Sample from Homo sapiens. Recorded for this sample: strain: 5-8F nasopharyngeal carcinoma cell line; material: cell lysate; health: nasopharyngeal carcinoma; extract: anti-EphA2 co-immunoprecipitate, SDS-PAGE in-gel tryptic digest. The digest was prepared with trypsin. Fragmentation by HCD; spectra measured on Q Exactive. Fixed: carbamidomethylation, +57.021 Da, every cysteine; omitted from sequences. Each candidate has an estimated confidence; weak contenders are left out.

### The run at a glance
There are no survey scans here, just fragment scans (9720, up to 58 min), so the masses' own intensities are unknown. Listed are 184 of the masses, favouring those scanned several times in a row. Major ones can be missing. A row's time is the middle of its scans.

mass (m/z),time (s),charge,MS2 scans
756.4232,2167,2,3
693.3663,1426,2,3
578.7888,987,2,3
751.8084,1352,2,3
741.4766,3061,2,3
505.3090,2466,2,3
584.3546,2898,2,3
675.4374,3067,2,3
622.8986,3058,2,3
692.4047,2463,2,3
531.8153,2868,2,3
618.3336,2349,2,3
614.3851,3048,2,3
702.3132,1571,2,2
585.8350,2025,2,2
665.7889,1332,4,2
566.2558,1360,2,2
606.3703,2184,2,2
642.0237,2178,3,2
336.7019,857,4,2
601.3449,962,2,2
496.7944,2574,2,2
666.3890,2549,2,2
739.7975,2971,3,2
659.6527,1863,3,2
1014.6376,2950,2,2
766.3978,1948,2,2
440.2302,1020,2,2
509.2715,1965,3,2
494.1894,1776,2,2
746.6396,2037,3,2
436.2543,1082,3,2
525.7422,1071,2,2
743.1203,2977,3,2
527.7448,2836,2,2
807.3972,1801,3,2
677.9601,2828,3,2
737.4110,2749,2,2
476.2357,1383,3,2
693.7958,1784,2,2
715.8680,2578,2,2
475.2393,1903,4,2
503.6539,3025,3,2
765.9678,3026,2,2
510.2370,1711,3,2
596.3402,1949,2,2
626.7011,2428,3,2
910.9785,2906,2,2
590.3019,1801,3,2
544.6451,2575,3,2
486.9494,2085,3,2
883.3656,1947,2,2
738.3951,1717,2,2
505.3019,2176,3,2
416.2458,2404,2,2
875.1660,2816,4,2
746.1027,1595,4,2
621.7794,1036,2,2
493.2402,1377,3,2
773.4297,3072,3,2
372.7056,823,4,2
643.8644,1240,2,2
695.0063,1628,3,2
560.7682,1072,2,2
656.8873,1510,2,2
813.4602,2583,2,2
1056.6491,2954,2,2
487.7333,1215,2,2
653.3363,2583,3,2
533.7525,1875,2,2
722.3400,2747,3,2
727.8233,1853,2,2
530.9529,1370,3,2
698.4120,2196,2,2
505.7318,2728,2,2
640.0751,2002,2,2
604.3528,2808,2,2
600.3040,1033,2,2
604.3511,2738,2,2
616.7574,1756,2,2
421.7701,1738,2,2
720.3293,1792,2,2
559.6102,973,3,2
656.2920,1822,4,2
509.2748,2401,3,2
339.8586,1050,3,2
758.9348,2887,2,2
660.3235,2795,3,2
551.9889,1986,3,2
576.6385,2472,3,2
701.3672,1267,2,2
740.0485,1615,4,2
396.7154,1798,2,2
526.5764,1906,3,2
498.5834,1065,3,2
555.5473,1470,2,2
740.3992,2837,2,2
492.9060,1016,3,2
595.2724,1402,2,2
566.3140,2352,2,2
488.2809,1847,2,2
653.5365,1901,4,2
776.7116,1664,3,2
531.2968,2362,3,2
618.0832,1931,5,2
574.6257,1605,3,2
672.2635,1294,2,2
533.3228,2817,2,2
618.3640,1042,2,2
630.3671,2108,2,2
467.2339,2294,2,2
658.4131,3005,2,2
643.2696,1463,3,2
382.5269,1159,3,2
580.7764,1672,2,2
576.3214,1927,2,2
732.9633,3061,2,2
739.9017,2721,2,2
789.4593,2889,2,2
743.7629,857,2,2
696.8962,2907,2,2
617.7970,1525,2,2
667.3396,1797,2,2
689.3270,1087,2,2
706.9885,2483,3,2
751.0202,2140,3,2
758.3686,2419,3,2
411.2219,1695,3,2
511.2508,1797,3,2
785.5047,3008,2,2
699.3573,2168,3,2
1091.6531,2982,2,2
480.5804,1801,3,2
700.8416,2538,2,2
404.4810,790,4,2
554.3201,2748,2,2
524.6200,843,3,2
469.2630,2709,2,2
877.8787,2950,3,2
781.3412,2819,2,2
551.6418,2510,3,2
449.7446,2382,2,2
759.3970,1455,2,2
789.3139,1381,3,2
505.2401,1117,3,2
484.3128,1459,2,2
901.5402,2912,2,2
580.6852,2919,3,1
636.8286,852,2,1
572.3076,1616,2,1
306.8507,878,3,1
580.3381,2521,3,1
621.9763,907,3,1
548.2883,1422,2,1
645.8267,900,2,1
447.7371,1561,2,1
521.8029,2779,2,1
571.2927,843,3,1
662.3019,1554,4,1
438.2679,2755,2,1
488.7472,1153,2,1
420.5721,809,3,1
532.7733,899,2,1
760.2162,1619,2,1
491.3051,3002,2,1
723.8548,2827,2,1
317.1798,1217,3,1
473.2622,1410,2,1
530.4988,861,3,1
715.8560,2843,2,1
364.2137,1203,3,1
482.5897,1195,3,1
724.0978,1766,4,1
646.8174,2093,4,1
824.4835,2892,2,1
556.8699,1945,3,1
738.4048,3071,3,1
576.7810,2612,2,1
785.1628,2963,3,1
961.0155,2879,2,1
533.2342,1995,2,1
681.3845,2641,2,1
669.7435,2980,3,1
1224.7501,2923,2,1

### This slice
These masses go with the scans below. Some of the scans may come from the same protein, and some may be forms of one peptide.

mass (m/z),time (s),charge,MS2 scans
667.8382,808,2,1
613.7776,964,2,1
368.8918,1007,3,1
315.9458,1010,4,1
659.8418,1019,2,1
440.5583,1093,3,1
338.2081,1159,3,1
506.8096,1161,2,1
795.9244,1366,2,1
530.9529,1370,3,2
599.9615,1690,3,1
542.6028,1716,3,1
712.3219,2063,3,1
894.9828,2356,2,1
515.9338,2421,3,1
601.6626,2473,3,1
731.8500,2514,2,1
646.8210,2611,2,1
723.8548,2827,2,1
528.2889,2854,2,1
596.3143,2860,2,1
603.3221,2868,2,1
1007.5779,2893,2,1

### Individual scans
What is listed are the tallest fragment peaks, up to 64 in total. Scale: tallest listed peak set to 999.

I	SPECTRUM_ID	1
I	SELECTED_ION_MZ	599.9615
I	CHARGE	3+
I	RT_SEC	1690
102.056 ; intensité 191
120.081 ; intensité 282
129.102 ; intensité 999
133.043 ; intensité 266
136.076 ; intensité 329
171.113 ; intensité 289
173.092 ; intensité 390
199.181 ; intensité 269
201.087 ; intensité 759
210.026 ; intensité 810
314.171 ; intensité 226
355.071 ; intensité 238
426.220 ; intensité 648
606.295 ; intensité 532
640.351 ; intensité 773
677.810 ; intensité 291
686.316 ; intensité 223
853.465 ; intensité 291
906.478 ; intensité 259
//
Peaks accounted for:
* 102.056 = a1
* 133.043 = imm C(cam)
* 173.092 = a2
* 201.087 = b2
* 314.171 = b3
* 426.220 = y3
* 606.295 = y10++
* 640.351 = y5
* 686.316 = y11++
* 853.465 = y7
Sequences that fit:
1) EALICPTCNVTIHNR - 99%
From: Rho guanine nucleotide exchange factor 2 (ARHGEF2, Q92974)

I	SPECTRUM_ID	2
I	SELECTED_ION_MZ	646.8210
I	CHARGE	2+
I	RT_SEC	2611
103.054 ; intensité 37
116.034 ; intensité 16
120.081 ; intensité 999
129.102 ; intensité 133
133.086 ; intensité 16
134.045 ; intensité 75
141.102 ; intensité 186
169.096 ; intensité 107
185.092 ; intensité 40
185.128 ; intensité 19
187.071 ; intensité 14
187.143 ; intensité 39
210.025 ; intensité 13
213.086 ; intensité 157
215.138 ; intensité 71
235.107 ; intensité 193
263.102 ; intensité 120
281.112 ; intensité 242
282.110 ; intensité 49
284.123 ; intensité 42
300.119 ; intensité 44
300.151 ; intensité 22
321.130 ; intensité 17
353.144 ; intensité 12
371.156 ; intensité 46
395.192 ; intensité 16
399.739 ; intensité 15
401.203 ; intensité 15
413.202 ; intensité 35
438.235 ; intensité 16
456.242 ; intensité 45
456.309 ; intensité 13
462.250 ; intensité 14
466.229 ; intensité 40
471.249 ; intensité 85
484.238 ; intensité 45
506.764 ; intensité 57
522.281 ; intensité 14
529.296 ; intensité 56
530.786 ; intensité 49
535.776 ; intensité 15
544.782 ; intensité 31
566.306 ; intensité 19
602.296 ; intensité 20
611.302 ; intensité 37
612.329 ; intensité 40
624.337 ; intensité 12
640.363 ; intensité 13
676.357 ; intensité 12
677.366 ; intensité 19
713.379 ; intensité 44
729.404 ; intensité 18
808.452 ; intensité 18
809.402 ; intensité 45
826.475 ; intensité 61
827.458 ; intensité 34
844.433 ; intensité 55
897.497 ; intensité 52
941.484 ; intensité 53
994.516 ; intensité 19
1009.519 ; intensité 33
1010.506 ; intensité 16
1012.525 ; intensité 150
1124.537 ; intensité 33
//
Peaks accounted for:
* 116.034 = y1-H2O
* 120.081 = imm F
* 134.045 = y1
* 141.102 = a2
* 169.096 = b2
* 185.092 = int(PD-CO)
* 185.128 = int(LA)
* 187.071 = int(AD)
* 187.143 = int(TL-CO)
* 213.086 = int(PD)
* 215.138 = int(TL)
* 263.102 = y2-H2O
* 281.112 = y2
* 284.123 = b3
* 300.119 = int(PDS)
* 353.144 = b4-H2O
* 371.156 = b4
* 401.203 = int(TLAD)
* 413.202 = int(PDSL)
* 456.242 = a5
* 466.229 = b5-H2O
* 484.238 = b5
* 506.764 = b10++
* 602.296 = y11-H2O++
* 611.302 = y11++
* 612.329 = b6
* 713.379 = b7
* 808.452 = b8-H2O
* 809.402 = y7
* 826.475 = b8
* 897.497 = b9
* 994.516 = b10-H2O
* 1009.519 = y9
* 1012.525 = b10
* 1124.537 = y10
Sequences that fit:
1) APDSLKTLADFD - 99%
From: Ephrin type-A receptor 2 (EPHA2, P29317)

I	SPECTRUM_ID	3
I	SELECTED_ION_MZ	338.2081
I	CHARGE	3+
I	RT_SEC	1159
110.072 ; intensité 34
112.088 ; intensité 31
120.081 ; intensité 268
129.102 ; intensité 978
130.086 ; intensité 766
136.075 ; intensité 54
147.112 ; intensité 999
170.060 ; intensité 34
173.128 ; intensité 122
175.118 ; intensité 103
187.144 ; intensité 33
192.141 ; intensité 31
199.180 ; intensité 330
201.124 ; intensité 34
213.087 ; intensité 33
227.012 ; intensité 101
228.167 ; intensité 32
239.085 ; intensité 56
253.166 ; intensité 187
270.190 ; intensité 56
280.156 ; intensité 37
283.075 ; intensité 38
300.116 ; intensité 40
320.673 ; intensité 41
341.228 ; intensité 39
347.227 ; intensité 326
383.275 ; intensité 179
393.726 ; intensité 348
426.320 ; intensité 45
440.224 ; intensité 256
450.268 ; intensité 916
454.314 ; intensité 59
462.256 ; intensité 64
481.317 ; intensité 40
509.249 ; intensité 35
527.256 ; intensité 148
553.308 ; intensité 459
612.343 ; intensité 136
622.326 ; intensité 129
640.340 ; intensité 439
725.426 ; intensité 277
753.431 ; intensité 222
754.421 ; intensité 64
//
Peaks accounted for:
* 112.088 = imm R-NH3
* 129.102 = y1-H2O
* 130.086 = y1-NH3
* 147.112 = y1
* 173.128 = int(SL-CO)
* 192.141 = b3++
* 199.180 = a2
* 201.124 = int(SL)
* 213.087 = int(PD)
* 270.190 = int(IR)
* 280.156 = y5++
* 300.116 = int(PDS)
* 341.228 = int(IRA)
* 347.227 = y3
* 383.275 = b3
* 393.726 = y7++
* 426.320 = a4
* 440.224 = int(RAPD)
* 450.268 = y8++
* 454.314 = b4
* 462.256 = y4
* 612.343 = y6-H2O
* 725.426 = a7
* 753.431 = b7
Sequences that fit:
1) LIRAPDSLK - 99%
From: Ephrin type-A receptor 2 (EPHA2, P29317)

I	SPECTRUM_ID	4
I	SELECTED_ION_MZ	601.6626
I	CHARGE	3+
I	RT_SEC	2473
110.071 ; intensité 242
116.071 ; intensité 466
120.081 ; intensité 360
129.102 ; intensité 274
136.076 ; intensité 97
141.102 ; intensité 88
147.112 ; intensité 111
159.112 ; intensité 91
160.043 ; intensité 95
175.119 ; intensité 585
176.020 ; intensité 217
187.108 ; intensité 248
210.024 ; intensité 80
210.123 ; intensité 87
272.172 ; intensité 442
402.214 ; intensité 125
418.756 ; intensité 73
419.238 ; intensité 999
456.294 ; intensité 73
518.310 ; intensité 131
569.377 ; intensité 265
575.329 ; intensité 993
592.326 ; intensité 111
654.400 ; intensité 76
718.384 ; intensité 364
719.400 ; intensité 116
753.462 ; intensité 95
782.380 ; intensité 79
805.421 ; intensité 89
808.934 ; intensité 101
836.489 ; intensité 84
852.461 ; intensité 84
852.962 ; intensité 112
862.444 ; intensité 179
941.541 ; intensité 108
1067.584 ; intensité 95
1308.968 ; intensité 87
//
Peaks accounted for:
* 120.081 = imm F
* 159.112 = a2
* 175.119 = y1
* 187.108 = b2
* 210.123 = y3++
* 402.214 = y3-NH3
* 418.756 = b8-H2O++
* 419.238 = y3
* 456.294 = b4
* 518.310 = y4
* 569.377 = b5
* 575.329 = y5
* 718.384 = y6
* 753.462 = b7
* 805.421 = y7
* 808.934 = y15++
* 836.489 = b8-H2O
* 852.461 = y16++
* 852.962 = y16++ isotope
* 862.444 = y8
* 941.541 = b9
* 1067.584 = b11-H2O
Sequences that fit:
1) VSIRLPSTSGSE[+14.0157]GVPFR - 90%
From: Ephrin type-A receptor 2 (EPHA2, P29317)

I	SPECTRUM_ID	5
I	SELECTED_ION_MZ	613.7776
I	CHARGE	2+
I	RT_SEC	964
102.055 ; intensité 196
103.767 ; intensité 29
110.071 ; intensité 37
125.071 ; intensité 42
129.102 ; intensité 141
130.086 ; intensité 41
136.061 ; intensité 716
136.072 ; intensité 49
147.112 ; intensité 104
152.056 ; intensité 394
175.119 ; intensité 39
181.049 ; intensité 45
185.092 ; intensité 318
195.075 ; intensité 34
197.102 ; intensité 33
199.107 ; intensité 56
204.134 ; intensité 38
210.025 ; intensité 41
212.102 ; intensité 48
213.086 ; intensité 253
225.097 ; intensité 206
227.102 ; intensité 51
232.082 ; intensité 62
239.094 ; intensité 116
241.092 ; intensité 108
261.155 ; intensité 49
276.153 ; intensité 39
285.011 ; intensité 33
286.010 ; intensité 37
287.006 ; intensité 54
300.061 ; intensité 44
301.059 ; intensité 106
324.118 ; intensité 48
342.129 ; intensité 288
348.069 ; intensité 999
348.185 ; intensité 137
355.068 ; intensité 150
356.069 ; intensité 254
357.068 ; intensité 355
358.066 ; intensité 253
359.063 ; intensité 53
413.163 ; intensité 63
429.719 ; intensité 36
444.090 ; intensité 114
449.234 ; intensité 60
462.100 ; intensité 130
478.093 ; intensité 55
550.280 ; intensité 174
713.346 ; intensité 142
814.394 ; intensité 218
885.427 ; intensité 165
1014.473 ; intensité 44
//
Peaks accounted for:
* 102.055 = imm E
* 129.102 = y1-H2O
* 130.086 = y1-NH3
* 147.112 = y1
* 185.092 = a2
* 195.075 = b2-H2O
* 204.134 = y2
* 213.086 = b2
* 261.155 = y3
* 324.118 = b3-H2O
* 342.129 = b3
* 348.185 = y4
* 413.163 = b4
* 449.234 = y5
* 550.280 = y6
* 713.346 = y7
* 814.394 = y8
* 885.427 = y9
* 1014.473 = y10
Sequences that fit:
1) DPEATYTTSGGK - 99%
From: Ephrin type-A receptor 2 (EPHA2, P29317)

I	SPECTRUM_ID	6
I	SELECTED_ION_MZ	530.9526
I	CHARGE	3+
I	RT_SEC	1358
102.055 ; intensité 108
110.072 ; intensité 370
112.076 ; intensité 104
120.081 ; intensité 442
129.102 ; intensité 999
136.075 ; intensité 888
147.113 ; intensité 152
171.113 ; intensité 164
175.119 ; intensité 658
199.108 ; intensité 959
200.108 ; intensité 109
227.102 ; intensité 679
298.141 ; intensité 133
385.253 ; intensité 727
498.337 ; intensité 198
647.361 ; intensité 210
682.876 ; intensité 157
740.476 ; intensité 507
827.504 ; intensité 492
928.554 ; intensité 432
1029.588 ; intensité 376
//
Peaks accounted for:
* 102.055 = imm E
* 136.075 = imm Y
* 175.119 = y1
* 199.108 = a2
* 227.102 = b2
* 298.141 = b3
* 385.253 = y3
* 498.337 = y4
* 647.361 = y12++
* 682.876 = y13++
* 740.476 = y7
* 827.504 = y8
* 928.554 = y9
* 1029.588 = y10
Sequences that fit:
1) PEATYTTSGGKIPIR - 99%
From: Ephrin type-A receptor 2 (EPHA2, P29317)

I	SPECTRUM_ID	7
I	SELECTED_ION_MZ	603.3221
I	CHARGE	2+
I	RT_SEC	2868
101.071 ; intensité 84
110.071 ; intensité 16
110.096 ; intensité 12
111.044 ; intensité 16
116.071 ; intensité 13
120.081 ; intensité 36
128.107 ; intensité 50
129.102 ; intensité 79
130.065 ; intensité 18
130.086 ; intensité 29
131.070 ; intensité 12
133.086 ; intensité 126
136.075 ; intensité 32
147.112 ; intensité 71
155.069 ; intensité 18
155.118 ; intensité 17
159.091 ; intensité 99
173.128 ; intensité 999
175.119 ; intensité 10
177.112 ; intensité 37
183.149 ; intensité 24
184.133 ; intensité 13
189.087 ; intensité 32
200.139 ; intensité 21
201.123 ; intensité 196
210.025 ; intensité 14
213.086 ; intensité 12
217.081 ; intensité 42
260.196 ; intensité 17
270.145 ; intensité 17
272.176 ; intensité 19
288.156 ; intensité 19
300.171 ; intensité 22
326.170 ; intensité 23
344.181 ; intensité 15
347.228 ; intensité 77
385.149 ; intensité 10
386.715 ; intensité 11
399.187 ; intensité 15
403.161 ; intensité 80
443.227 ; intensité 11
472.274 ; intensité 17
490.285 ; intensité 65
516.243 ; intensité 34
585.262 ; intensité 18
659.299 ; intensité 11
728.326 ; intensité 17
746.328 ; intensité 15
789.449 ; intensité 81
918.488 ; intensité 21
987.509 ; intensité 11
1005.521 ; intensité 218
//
Peaks accounted for:
* 129.102 = y1-H2O
* 130.086 = y1-NH3
* 147.112 = y1
* 159.091 = imm W
* 173.128 = a2
* 189.087 = int(SE-CO)
* 201.123 = b2
* 217.081 = int(SE)
* 260.196 = y2
* 270.145 = b3-H2O
* 272.176 = int(WL-CO)
* 288.156 = b3
* 300.171 = int(WL)
* 326.170 = int(LE[+14.0157]S-H2O)
* 344.181 = int(LE[+14.0157]S)
* 347.228 = y3
* 385.149 = int(SEW-H2O)
* 386.715 = y6-NH3++
* 399.187 = b4-H2O
* 403.161 = int(SEW)
* 443.227 = int(WLE[+14.0157])
* 472.274 = y4-H2O
* 490.285 = y4
* 516.243 = int(SEWL)
* 585.262 = b5-H2O
* 789.449 = y6
* 918.488 = y7
* 987.509 = y8-H2O
* 1005.521 = y8
Sequences that fit:
1) TVSEWLE[+14.0157]SIK - 90%
From: Ephrin type-A receptor 2 (EPHA2, P29317)

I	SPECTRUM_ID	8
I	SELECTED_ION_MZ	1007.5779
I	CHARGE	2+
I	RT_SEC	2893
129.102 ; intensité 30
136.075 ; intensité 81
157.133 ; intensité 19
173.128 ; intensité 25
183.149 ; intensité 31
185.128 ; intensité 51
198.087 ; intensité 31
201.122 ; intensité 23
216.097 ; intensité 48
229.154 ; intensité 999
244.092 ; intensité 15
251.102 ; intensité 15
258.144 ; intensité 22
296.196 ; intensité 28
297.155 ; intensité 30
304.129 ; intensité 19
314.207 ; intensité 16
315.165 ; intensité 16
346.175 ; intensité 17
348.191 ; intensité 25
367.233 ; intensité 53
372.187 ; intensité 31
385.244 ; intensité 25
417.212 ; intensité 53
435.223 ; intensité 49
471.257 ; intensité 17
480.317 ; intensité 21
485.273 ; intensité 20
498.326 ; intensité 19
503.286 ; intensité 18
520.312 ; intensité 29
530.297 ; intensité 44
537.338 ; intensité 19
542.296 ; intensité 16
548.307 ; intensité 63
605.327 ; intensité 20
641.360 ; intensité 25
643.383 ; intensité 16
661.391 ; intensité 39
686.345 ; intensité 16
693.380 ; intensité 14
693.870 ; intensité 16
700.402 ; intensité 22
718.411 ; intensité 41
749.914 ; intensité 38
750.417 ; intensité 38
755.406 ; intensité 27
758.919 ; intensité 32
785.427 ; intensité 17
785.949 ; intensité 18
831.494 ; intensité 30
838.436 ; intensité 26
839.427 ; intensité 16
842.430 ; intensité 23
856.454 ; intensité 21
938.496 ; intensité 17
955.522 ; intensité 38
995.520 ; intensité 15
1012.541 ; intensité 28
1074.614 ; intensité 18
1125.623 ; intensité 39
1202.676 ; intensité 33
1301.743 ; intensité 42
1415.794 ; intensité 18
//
Peaks accounted for:
* 136.075 = imm Y
* 157.133 = a2
* 173.128 = int(SL-CO)
* 185.128 = b2
* 198.087 = int(NT-H2O)
* 201.122 = int(SL)
* 216.097 = int(NT)
* 229.154 = y2
* 244.092 = int(DQ)
* 251.102 = int(YS)
* 258.144 = int(TVG)
* 296.196 = int(SLL-H2O)
* 297.155 = int(VNT-H2O)
* 314.207 = int(SLL)
* 315.165 = int(VNT)
* 348.191 = b3
* 367.233 = int(VGIP)
* 372.187 = int(KDQ)
* 417.212 = b4-H2O
* 435.223 = b4
* 471.257 = int(KDQV)
* 485.273 = int(LKDQ)
* 498.326 = y5
* 520.312 = a5
* 530.297 = b5-H2O
* 548.307 = b5
* 643.383 = b6-H2O
* 661.391 = b6
* 700.402 = b7-H2O
* 718.411 = b7
* 749.914 = b14-H2O++
* 750.417 = b14-H2O++ isotope
* 758.919 = b14++
* 831.494 = b8
* 1074.614 = b10
* 1202.676 = b11
* 1301.743 = b12
* 1415.794 = b13
Sequences that fit:
1) IAYSLLGLKDQVNTVGIPI - 99%
From: Ephrin type-A receptor 2 (EPHA2, P29317)

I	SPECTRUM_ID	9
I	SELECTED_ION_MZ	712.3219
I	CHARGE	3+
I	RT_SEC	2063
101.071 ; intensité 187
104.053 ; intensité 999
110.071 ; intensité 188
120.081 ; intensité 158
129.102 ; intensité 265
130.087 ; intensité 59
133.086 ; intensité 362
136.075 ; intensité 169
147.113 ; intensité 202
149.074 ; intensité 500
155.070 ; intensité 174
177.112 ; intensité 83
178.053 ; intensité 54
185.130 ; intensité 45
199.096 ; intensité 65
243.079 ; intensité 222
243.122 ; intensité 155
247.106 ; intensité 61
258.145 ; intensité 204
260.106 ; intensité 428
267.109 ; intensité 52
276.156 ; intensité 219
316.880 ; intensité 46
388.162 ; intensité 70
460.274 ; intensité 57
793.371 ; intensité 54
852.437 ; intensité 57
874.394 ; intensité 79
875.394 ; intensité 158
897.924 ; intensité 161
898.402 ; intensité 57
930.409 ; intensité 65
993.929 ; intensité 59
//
Peaks accounted for:
* 101.071 = imm Q
* 104.053 = imm M
* 110.071 = imm H
* 120.081 = imm F
* 129.102 = y1-H2O
* 130.087 = y1-NH3
* 136.075 = imm Y
* 147.113 = y1
* 185.130 = int(AI)
* 243.079 = b2-NH3
* 258.145 = y2-H2O
* 260.106 = b2
* 267.109 = int(EH)
* 276.156 = y2
* 388.162 = b3
* 460.274 = y4
* 852.437 = y8
* 874.394 = y15++
* 930.409 = b16++
* 993.929 = y17-NH3++
Sequences that fit:
1) MQQYTEHFM[+15.9949]AAGYTAIEK - 90%
From: Ephrin type-A receptor 2 (EPHA2, P29317)

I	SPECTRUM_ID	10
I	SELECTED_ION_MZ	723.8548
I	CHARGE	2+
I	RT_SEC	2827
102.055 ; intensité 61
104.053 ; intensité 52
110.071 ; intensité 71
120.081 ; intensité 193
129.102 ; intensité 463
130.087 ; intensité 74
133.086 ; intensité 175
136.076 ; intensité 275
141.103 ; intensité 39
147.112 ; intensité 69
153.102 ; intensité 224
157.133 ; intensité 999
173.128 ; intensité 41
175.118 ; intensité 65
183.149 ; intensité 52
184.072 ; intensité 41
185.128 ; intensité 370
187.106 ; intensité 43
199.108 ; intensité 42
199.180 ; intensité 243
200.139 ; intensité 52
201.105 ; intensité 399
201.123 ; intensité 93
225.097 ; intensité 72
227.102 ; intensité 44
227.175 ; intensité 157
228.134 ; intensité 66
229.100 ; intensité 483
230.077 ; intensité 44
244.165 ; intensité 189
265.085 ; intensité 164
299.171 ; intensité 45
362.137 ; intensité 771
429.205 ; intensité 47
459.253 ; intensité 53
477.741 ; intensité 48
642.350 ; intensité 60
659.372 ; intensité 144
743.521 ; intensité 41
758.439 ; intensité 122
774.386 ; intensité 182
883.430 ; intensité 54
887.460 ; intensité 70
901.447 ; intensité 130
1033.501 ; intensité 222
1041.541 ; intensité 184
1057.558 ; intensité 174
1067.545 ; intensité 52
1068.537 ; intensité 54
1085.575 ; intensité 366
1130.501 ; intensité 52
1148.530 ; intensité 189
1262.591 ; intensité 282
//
Peaks accounted for:
* 104.053 = imm M
* 120.081 = imm F
* 157.133 = a2
* 185.128 = b2
* 199.108 = int(PT)
* 200.139 = int(IN-CO)
* 201.105 = int(PM-CO)
* 228.134 = int(IN)
* 229.100 = int(PM)
* 230.077 = int(ND)
* 265.085 = y2
* 299.171 = b3
* 362.137 = y3
* 774.386 = b7
* 887.460 = b8
* 1033.501 = y9
* 1067.545 = b10-H2O
* 1068.537 = b10-NH3
* 1085.575 = b10
* 1148.530 = y10
* 1262.591 = y11
Sequences that fit:
1) AINDGFRLPTPMD - 99%
From: Ephrin type-A receptor 2 (EPHA2, P29317)

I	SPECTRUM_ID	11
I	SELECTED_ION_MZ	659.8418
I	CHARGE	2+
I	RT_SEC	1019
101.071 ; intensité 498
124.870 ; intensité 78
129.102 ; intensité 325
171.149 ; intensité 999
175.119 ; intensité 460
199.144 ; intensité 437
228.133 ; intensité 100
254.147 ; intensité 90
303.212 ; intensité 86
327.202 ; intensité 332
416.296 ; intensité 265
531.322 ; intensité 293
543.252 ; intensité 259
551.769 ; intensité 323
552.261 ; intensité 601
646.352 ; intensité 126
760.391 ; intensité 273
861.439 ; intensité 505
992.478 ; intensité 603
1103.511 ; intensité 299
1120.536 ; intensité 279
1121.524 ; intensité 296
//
Peaks accounted for:
* 101.071 = imm Q
* 171.149 = a2
* 175.119 = y1
* 199.144 = b2
* 228.133 = int(VQ)
* 303.212 = y2
* 327.202 = b3
* 416.296 = y3
* 531.322 = y4
* 551.769 = y9-H2O++
* 552.261 = y9-NH3++
* 646.352 = y5
* 760.391 = y6
* 861.439 = y7
* 992.478 = y8
* 1103.511 = y9-NH3
* 1120.536 = y9
Sequences that fit:
1) VVQMTNDDIKR - 99%
From: Ephrin type-A receptor 2 (EPHA2, P29317)

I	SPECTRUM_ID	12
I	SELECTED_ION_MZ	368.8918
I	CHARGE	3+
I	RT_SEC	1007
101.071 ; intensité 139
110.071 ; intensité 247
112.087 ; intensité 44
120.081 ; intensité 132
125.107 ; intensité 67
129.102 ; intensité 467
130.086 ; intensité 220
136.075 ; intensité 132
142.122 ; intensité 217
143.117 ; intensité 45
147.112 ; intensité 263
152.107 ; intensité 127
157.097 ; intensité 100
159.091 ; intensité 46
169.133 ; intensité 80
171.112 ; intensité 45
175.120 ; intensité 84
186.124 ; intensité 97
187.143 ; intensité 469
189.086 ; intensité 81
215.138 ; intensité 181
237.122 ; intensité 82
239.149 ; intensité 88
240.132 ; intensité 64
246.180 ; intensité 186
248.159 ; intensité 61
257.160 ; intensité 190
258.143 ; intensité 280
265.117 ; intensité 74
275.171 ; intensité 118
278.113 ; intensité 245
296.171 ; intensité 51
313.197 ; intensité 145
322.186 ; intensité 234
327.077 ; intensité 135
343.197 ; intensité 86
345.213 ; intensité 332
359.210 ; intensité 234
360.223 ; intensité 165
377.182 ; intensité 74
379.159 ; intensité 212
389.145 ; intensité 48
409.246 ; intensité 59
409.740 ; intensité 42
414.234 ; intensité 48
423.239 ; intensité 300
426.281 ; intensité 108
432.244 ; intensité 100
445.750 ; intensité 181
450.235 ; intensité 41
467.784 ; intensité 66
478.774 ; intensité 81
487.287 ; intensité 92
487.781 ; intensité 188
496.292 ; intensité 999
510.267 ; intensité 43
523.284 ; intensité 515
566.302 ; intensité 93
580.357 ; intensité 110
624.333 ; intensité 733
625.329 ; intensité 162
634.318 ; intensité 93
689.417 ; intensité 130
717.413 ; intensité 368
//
Peaks accounted for:
* 101.071 = imm Q
* 110.071 = imm H
* 112.087 = imm R-NH3
* 129.102 = y1-H2O
* 130.086 = y1-NH3
* 143.117 = a2
* 147.112 = y1
* 171.112 = b2
* 257.160 = y2-H2O
* 258.143 = y2-NH3
* 275.171 = y2
* 313.197 = int(GVR)
* 426.281 = b4
* 467.784 = y8++
* 487.781 = y9-NH3++
* 496.292 = y9++
* 566.302 = y5
Sequences that fit:
1) IGVRLPGHQK - 99%
From: Ephrin type-A receptor 2 (EPHA2, P29317)

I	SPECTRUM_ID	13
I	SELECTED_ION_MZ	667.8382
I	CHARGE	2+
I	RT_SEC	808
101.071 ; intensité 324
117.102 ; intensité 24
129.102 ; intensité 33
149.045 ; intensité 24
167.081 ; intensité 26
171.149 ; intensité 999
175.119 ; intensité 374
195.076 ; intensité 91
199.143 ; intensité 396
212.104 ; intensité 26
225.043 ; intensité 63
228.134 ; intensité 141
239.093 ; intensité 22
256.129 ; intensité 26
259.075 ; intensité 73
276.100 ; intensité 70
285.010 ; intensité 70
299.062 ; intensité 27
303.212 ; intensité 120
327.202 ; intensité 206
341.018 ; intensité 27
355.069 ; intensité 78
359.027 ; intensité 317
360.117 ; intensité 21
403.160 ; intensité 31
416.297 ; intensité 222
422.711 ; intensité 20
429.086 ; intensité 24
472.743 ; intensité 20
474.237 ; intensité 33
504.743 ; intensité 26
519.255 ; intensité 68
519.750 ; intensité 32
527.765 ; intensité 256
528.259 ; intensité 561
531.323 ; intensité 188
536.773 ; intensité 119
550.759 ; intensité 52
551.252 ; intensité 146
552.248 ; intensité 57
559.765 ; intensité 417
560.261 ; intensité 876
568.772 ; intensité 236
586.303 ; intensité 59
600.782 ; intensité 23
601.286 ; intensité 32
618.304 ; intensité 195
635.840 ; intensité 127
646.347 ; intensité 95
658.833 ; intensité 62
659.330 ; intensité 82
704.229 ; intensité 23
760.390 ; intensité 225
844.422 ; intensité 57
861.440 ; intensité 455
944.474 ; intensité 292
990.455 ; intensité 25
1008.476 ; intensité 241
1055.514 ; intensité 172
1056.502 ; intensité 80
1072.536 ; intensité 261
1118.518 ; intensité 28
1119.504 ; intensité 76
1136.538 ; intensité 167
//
Against scan 11, this peptide measures about 15.99 Da heavier. The peaks in common include that scan's b3, y1, y2, y3, y4, y5, y6 and y7. Moved by the same mass: that scan's y8 to 1008.476, y9 to 1136.538.
Peaks accounted for:
* 101.071 = imm Q
* 171.149 = a2
* 175.119 = y1
* 199.143 = b2
* 228.134 = int(VQ)
* 276.100 = int(QM[+15.9949])
* 303.212 = y2
* 327.202 = b3
* 416.297 = y3
* 422.711 = y7-NH3++
* 472.743 = y8-CH4SO++
* 474.237 = b4
* 504.743 = y8++
* 531.323 = y4
* 536.773 = y9-CH4SO++
* 559.765 = y9-H2O++
* 560.261 = y9-NH3++
* 568.772 = y9++
* 586.303 = y10-CH4SO++
* 618.304 = y10++
* 635.840 = precursor-CH4SO++
* 646.347 = y5
* 658.833 = precursor-H2O++
* 659.330 = precursor-NH3++
* 760.390 = y6
* 861.440 = y7
* 944.474 = y8-CH4SO
* 990.455 = y8-H2O
* 1008.476 = y8
* 1072.536 = y9-CH4SO
* 1118.518 = y9-H2O
* 1119.504 = y9-NH3
* 1136.538 = y9
Sequences that fit:
1) VVQM[+15.9949]TNDDIKR - 99%
From: Ephrin type-A receptor 2 (EPHA2, P29317)

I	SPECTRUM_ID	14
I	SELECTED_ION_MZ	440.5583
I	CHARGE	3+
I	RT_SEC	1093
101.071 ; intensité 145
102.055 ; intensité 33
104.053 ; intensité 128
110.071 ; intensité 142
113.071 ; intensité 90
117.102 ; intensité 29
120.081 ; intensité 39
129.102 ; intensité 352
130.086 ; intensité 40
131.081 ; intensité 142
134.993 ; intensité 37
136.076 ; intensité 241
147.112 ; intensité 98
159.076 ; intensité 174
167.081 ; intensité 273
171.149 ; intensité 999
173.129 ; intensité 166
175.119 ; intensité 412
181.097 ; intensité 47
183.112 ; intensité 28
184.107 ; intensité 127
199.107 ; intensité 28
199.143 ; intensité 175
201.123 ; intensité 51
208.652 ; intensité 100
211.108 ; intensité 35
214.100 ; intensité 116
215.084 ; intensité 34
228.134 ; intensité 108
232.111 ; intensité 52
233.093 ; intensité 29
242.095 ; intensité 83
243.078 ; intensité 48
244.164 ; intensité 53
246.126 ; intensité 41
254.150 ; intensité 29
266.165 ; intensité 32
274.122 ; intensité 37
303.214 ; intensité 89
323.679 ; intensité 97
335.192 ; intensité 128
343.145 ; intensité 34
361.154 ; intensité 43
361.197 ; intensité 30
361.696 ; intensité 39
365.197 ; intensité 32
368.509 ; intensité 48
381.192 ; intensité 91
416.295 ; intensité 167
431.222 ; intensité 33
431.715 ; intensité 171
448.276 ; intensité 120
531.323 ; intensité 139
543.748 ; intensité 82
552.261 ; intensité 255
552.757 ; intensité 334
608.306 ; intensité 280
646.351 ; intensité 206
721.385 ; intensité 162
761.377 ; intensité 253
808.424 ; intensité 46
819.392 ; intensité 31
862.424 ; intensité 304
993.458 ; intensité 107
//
Relative to scan 11, this peptide measures about 0.98 Da heavier. Shared peaks include that scan's b2, y1, y2, y3, y4 and y5. Moved by the same mass: scan 11's y6 to 761.377, y7 to 862.424, y8 to 993.458.
Peaks accounted for:
* 101.071 = imm Q
* 104.053 = imm M
* 171.149 = a2
* 175.119 = y1
* 199.143 = b2
* 208.652 = y3++
* 215.084 = int(MT-H2O)
* 228.134 = int(VQ)
* 233.093 = int(MT)
* 266.165 = y4++
* 303.214 = y2
* 323.679 = y5++
* 343.145 = int(QMT-H2O)
* 361.154 = int(QMT)
* 381.192 = y6++
* 416.295 = y3
* 431.715 = y7++
* 531.323 = y4
* 552.261 = y9-H2O++
* 552.757 = y9-NH3++
* 646.351 = y5
* 761.377 = y6
* 862.424 = y7
* 993.458 = y8
Sequences that fit:
1) VVQMTN[+0.9840]DDIKR - 99%
From: Ephrin type-A receptor 2 (EPHA2, P29317)

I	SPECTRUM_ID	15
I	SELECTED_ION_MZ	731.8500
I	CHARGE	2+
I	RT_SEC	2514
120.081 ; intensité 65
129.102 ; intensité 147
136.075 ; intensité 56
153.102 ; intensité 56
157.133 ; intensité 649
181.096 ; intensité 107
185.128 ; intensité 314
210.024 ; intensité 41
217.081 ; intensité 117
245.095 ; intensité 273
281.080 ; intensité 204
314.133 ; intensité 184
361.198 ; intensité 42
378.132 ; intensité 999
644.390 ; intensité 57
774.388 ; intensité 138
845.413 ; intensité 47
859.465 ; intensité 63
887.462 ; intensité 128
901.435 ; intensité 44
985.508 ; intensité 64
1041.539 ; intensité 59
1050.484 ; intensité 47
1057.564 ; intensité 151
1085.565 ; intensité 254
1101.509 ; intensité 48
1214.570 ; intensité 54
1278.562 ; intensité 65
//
Relative to scan 10, the neutral mass is about 15.99 Da heavier. The peaks in common include that scan's b2, b7, b8 and b10. Moved by the same mass: that scan's y2 to 281.080, y3 to 378.132, y11 to 1278.562.
Peaks accounted for:
* 120.081 = imm F
* 157.133 = a2
* 185.128 = b2
* 217.081 = y2-CH4SO
* 245.095 = int(PM[+15.9949])
* 281.080 = y2
* 314.133 = y3-CH4SO
* 361.198 = int(GFR)
* 378.132 = y3
* 774.388 = b7
* 845.413 = y7
* 887.462 = b8
* 985.508 = y9-CH4SO
* 1085.565 = b10
* 1214.570 = y11-CH4SO
* 1278.562 = y11
Sequences that fit:
1) AINDGFRLPTPM[+15.9949]D - 99%
From: Ephrin type-A receptor 2 (EPHA2, P29317)

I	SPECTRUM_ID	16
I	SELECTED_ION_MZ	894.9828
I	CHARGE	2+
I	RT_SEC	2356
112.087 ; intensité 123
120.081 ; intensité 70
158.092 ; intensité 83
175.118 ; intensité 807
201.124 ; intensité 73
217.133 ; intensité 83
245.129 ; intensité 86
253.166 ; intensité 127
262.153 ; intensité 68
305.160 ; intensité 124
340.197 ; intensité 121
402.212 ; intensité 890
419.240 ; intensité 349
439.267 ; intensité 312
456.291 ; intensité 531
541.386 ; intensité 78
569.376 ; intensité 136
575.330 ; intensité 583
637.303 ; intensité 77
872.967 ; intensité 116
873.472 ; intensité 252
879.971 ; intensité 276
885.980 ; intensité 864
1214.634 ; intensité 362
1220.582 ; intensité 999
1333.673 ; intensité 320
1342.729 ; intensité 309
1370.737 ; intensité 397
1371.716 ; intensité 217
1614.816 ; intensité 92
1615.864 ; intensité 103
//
Relative to scan 4, the neutral mass is about 14.01 Da lighter. Recurring here: scan 4's b4, b5, y1, y3 and y5.
Peaks accounted for:
* 112.087 = imm R-NH3
* 120.081 = imm F
* 158.092 = y1-NH3
* 175.118 = y1
* 201.124 = int(SI)
* 217.133 = int(PF-CO)
* 245.129 = int(PF)
* 305.160 = y2-NH3
* 402.212 = y3-NH3
* 419.240 = y3
* 439.267 = b4-NH3
* 456.291 = b4
* 569.376 = b5
* 575.330 = y5
* 885.980 = precursor-H2O++
* 1214.634 = b12
* 1220.582 = y12
* 1333.673 = y13
* 1342.729 = a14
* 1370.737 = b14
Sequences that fit:
1) VSIRLPSTSGSEGVPFR - 90%
From: Ephrin type-A receptor 2 (EPHA2, P29317)

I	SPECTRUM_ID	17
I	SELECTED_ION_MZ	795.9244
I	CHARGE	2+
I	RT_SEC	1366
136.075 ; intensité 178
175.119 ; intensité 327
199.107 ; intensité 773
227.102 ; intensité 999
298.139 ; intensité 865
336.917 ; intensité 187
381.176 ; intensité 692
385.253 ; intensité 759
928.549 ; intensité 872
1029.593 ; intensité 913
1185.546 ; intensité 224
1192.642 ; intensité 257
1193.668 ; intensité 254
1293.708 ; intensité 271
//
The same neutral mass as scan 6, in a different charge state and at about the same time. The peaks in common include scan 6's b2, b3, y1, y3, y9 and y10.
Peaks accounted for:
* 136.075 = imm Y
* 175.119 = y1
* 199.107 = a2
* 227.102 = b2
* 298.139 = b3
* 381.176 = b4-H2O
* 385.253 = y3
* 928.549 = y9
* 1029.593 = y10
* 1192.642 = y11
* 1293.708 = y12
Sequences that fit:
1) PEATYTTSGGKIPIR - 90%
From: Ephrin type-A receptor 2 (EPHA2, P29317)

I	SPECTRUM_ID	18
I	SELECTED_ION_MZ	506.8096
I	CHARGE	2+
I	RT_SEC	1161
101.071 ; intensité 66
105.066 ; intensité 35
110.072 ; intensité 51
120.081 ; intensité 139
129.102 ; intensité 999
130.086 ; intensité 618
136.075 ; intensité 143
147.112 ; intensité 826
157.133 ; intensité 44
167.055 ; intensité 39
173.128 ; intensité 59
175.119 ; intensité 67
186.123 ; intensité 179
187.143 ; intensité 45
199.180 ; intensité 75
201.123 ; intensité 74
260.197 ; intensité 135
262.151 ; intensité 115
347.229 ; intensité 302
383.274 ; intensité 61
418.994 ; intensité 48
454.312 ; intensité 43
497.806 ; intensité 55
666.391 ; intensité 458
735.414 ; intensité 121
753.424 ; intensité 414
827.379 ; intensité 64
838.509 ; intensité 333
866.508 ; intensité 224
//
Same neutral mass as scan 3, in a different charge state and at about the same time. Recurring here: that scan's b3, b4, b7, y1 and y3.
Peaks accounted for:
* 129.102 = y1-H2O
* 130.086 = y1-NH3
* 147.112 = y1
* 173.128 = int(SL-CO)
* 199.180 = a2
* 201.123 = int(SL)
* 260.197 = y2
* 347.229 = y3
* 383.274 = b3
* 454.312 = b4
* 497.806 = precursor-H2O++
* 666.391 = b6
* 735.414 = b7-H2O
* 753.424 = b7
* 838.509 = a8
* 866.508 = b8
Sequences that fit:
1) LIRAPDSLK - 99%
From: Ephrin type-A receptor 2 (EPHA2, P29317)

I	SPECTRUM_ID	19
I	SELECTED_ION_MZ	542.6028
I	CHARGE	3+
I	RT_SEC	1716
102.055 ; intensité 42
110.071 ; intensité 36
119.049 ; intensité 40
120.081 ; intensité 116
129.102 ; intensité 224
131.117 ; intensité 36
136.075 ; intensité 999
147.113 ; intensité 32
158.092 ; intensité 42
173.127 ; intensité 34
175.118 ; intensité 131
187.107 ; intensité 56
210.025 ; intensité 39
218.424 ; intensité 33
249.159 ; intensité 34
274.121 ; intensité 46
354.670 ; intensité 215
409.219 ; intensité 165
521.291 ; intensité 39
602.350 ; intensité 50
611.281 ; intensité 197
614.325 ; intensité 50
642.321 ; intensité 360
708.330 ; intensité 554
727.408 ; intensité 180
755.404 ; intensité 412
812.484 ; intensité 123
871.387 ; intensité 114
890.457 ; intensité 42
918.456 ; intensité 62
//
Peaks accounted for:
* 120.081 = imm F
* 136.075 = imm Y
* 158.092 = y1-NH3
* 175.118 = y1
* 354.670 = y6++
* 409.219 = y3
* 611.281 = y5
* 614.325 = a6
* 642.321 = b6
* 708.330 = y6
* 727.408 = a7
* 755.404 = b7
* 871.387 = y7
* 918.456 = b8
Sequences that fit:
1) E[+14.0157]RPSSAIYPSDSFR - 30%
2) ER[+14.0157]PSSAIYPSDSFR - 5%
3) none of these - 65%
The fragments leave the site open.
From: Rho guanine nucleotide exchange factor 2 (ARHGEF2, Q92974), if the peptide is right

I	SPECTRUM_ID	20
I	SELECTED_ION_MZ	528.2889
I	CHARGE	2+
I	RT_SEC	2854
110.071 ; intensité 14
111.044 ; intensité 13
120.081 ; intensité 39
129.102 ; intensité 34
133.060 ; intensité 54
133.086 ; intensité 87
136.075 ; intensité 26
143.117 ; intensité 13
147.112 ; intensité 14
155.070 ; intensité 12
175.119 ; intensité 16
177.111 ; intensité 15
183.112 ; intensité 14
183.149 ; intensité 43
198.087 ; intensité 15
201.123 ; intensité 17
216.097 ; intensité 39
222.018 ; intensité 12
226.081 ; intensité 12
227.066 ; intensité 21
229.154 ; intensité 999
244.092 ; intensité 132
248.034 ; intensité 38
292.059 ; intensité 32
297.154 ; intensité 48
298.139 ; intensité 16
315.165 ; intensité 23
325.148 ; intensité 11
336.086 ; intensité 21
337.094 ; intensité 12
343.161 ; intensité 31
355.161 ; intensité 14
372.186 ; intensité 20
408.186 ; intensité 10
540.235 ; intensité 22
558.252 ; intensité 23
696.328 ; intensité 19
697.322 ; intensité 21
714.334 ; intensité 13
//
Relative to scan 8, this peptide measures about 958.58 Da lighter. Shared peaks include scan 8's y2. Moved by the same mass: that scan's b11 to 244.092 (b2 here), b12 to 343.161 (b3 here).
Peaks accounted for:
* 183.112 = int(TV-H2O)
* 201.123 = int(TV)
* 216.097 = a2
* 226.081 = b2-H2O
* 227.066 = b2-NH3
* 229.154 = y2
* 244.092 = b2
* 315.165 = a3
* 325.148 = b3-H2O
* 343.161 = b3
* 372.186 = int(NTVG)
* 540.235 = b5-H2O
* 558.252 = b5
* 696.328 = b7-H2O
* 714.334 = b7
Sequences that fit:
1) DQVNTVGIPI - 99%
From: Ephrin type-A receptor 2 (EPHA2, P29317)

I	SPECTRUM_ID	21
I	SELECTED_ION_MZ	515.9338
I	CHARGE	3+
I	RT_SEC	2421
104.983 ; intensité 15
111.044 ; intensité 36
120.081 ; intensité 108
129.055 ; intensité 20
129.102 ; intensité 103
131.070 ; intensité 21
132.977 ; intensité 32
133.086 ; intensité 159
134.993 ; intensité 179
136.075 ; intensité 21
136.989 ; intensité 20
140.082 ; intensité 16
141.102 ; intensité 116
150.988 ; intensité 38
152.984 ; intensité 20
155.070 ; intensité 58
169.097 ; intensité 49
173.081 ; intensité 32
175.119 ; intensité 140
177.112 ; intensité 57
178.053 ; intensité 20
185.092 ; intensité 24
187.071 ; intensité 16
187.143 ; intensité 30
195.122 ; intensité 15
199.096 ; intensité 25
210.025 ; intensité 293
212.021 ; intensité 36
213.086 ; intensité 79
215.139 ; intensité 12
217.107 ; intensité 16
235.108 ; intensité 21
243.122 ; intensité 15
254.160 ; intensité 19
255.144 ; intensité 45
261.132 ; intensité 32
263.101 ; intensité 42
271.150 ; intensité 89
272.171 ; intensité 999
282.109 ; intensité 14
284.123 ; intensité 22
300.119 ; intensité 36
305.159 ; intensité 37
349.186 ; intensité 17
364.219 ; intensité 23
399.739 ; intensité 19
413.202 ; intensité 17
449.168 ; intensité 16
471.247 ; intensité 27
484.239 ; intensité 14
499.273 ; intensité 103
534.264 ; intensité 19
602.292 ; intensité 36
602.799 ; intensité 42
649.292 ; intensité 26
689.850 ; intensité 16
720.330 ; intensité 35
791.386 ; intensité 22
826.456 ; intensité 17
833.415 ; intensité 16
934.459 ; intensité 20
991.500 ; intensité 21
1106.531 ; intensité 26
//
Relative to scan 2, this peptide measures about 253.15 Da heavier. Recurring here: that scan's b2, b3 and b5. Moved by the same mass: that scan's y2 to 534.264 (y4 here).
Peaks accounted for:
* 120.081 = imm F
* 141.102 = a2
* 169.097 = b2
* 175.119 = y1
* 185.092 = int(PD-CO)
* 187.071 = int(AD)
* 187.143 = int(TL-CO)
* 213.086 = int(PD)
* 215.139 = int(TL)
* 235.108 = int(DF-CO)
* 254.160 = y2-H2O
* 255.144 = y2-NH3
* 263.101 = int(DF)
* 272.171 = y2
* 282.109 = int(PDS-H2O)
* 284.123 = b3
* 300.119 = int(PDS)
* 413.202 = int(PDSL)
* 449.168 = int(ADFD)
* 484.239 = b5
* 534.264 = y4
* 649.292 = y5
* 720.330 = y6
* 833.415 = y7
* 934.459 = y8
Sequences that fit:
1) APDSLKTLADFDPR - 99%
From: Ephrin type-A receptor 2 (EPHA2, P29317)

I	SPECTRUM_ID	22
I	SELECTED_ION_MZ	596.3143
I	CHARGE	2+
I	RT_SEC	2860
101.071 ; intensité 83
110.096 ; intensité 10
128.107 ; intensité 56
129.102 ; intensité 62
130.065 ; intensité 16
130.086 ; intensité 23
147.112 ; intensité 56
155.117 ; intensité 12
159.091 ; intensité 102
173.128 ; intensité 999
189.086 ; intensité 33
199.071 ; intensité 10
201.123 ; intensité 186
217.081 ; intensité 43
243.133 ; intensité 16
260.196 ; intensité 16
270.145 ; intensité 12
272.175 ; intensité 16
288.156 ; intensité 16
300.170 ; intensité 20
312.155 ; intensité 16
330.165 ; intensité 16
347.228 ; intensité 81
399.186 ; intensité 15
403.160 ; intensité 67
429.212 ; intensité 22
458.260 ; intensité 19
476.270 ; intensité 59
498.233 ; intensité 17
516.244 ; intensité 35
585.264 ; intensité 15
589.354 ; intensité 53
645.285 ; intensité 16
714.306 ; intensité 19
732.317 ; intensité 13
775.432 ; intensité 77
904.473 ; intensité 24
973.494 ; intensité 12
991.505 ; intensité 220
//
Compared with scan 7, this peptide measures about 14.02 Da lighter. Recurring here: that scan's b2, b3, y1, y2 and y3. Shifted by that mass: scan 7's y4 to 476.270, y6 to 775.432, y7 to 904.473, y8 to 991.505.
Peaks accounted for:
* 129.102 = y1-H2O
* 130.086 = y1-NH3
* 147.112 = y1
* 159.091 = imm W
* 173.128 = a2
* 189.086 = int(SE-CO)
* 199.071 = int(SE-H2O)
* 201.123 = b2
* 217.081 = int(SE)
* 243.133 = int(LE)
* 260.196 = y2
* 270.145 = b3-H2O
* 272.175 = int(WL-CO)
* 288.156 = b3
* 300.170 = int(WL)
* 312.155 = int(LES-H2O)
* 330.165 = int(LES)
* 347.228 = y3
* 399.186 = b4-H2O
* 403.160 = int(SEW)
* 429.212 = int(EWL)
* 458.260 = y4-H2O
* 476.270 = y4
* 516.244 = int(SEWL)
* 585.264 = b5-H2O
* 589.354 = y5
* 775.432 = y6
* 904.473 = y7
* 973.494 = y8-H2O
* 991.505 = y8
Sequences that fit:
1) TVSEWLESIK - 99%
From: Ephrin type-A receptor 2 (EPHA2, P29317)

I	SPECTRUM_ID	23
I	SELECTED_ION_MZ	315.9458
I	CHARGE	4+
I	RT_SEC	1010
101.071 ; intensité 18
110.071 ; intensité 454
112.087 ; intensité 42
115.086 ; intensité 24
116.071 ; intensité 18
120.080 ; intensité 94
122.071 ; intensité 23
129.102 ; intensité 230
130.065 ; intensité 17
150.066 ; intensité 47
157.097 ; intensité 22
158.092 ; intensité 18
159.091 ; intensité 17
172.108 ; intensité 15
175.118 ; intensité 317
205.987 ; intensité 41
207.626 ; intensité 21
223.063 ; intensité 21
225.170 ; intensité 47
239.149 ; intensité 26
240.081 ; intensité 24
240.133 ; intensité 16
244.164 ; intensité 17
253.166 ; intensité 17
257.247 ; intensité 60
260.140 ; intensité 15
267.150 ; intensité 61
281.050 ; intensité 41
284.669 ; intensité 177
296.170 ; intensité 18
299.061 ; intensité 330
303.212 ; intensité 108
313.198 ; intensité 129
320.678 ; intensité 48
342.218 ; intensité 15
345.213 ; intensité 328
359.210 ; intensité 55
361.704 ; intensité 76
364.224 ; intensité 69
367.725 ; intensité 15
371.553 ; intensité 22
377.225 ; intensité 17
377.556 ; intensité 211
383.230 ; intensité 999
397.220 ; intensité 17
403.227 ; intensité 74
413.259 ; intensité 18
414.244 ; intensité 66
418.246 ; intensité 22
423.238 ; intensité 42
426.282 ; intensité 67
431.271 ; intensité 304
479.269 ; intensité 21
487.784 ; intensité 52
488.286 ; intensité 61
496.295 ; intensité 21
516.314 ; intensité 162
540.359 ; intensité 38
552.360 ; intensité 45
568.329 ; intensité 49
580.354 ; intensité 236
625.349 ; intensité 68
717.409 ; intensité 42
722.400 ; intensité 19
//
Compared with scan 12, this peptide measures about 156.10 Da heavier. The peaks in common include that scan's b4. Shifted by that mass: scan 12's y1 to 303.212 (y2 here), y2 to 431.271 (y3 here), y5 to 722.400 (y6 here).
Peaks accounted for:
* 101.071 = imm Q
* 110.071 = imm H
* 112.087 = imm R-NH3
* 129.102 = int(GV-CO)
* 157.097 = int(GV)
* 158.092 = y1-NH3
* 175.118 = y1
* 207.626 = y3-NH3++
* 284.669 = y4++
* 303.212 = y2
* 313.198 = int(GVR)
* 361.704 = y6++
* 364.224 = y9+++
* 383.230 = y10+++
* 413.259 = y3-H2O
* 414.244 = y3-NH3
* 418.246 = y7++
* 426.282 = b4
* 431.271 = y3
* 487.784 = y8-NH3++
* 488.286 = y8-NH3++ isotope
* 496.295 = y8++
* 568.329 = y4
* 625.349 = y5
* 722.400 = y6
Sequences that fit:
1) IGVRLPGHQKR - 99%
From: Ephrin type-A receptor 2 (EPHA2, P29317)

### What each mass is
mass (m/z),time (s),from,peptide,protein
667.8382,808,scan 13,VVQM[+15.9949]TNDDIKR,EPHA2
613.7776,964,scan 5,DPEATYTTSGGK,EPHA2
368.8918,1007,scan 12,IGVRLPGHQK,EPHA2
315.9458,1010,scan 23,IGVRLPGHQKR,EPHA2
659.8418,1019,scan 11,VVQMTNDDIKR,EPHA2
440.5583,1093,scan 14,VVQMTN[+0.9840]DDIKR,EPHA2
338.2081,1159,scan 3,LIRAPDSLK,EPHA2
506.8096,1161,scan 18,LIRAPDSLK,EPHA2
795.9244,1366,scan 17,PEATYTTSGGKIPIR,EPHA2
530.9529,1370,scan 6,PEATYTTSGGKIPIR,EPHA2
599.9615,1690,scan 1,EALICPTCNVTIHNR,ARHGEF2
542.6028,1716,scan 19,E[+14.0157]RPSSAIYPSDSFR (only a guess),"ARHGEF2, if the peptide is right"
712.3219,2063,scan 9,MQQYTEHFM[+15.9949]AAGYTAIEK,EPHA2
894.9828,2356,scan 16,VSIRLPSTSGSEGVPFR,EPHA2
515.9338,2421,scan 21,APDSLKTLADFDPR,EPHA2
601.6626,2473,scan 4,VSIRLPSTSGSE[+14.0157]GVPFR,EPHA2
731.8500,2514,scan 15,AINDGFRLPTPM[+15.9949]D,EPHA2
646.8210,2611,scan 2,APDSLKTLADFD,EPHA2
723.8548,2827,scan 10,AINDGFRLPTPMD,EPHA2
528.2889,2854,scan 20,DQVNTVGIPI,EPHA2
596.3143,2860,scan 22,TVSEWLESIK,EPHA2
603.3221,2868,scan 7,TVSEWLE[+14.0157]SIK,EPHA2
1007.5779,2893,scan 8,IAYSLLGLKDQVNTVGIPI,EPHA2

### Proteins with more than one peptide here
- Scans 2, 3, 4, 5, 6, 7, 8, 9, 10, 11, 12, 13, 14, 15, 16, 17, 18, 20, 21, 22 and 23: 14 peptides of Ephrin type-A receptor 2 (EPHA2, P29317). These scans cover residues 767-782, 829-841 and 874-976 of its 976 residues.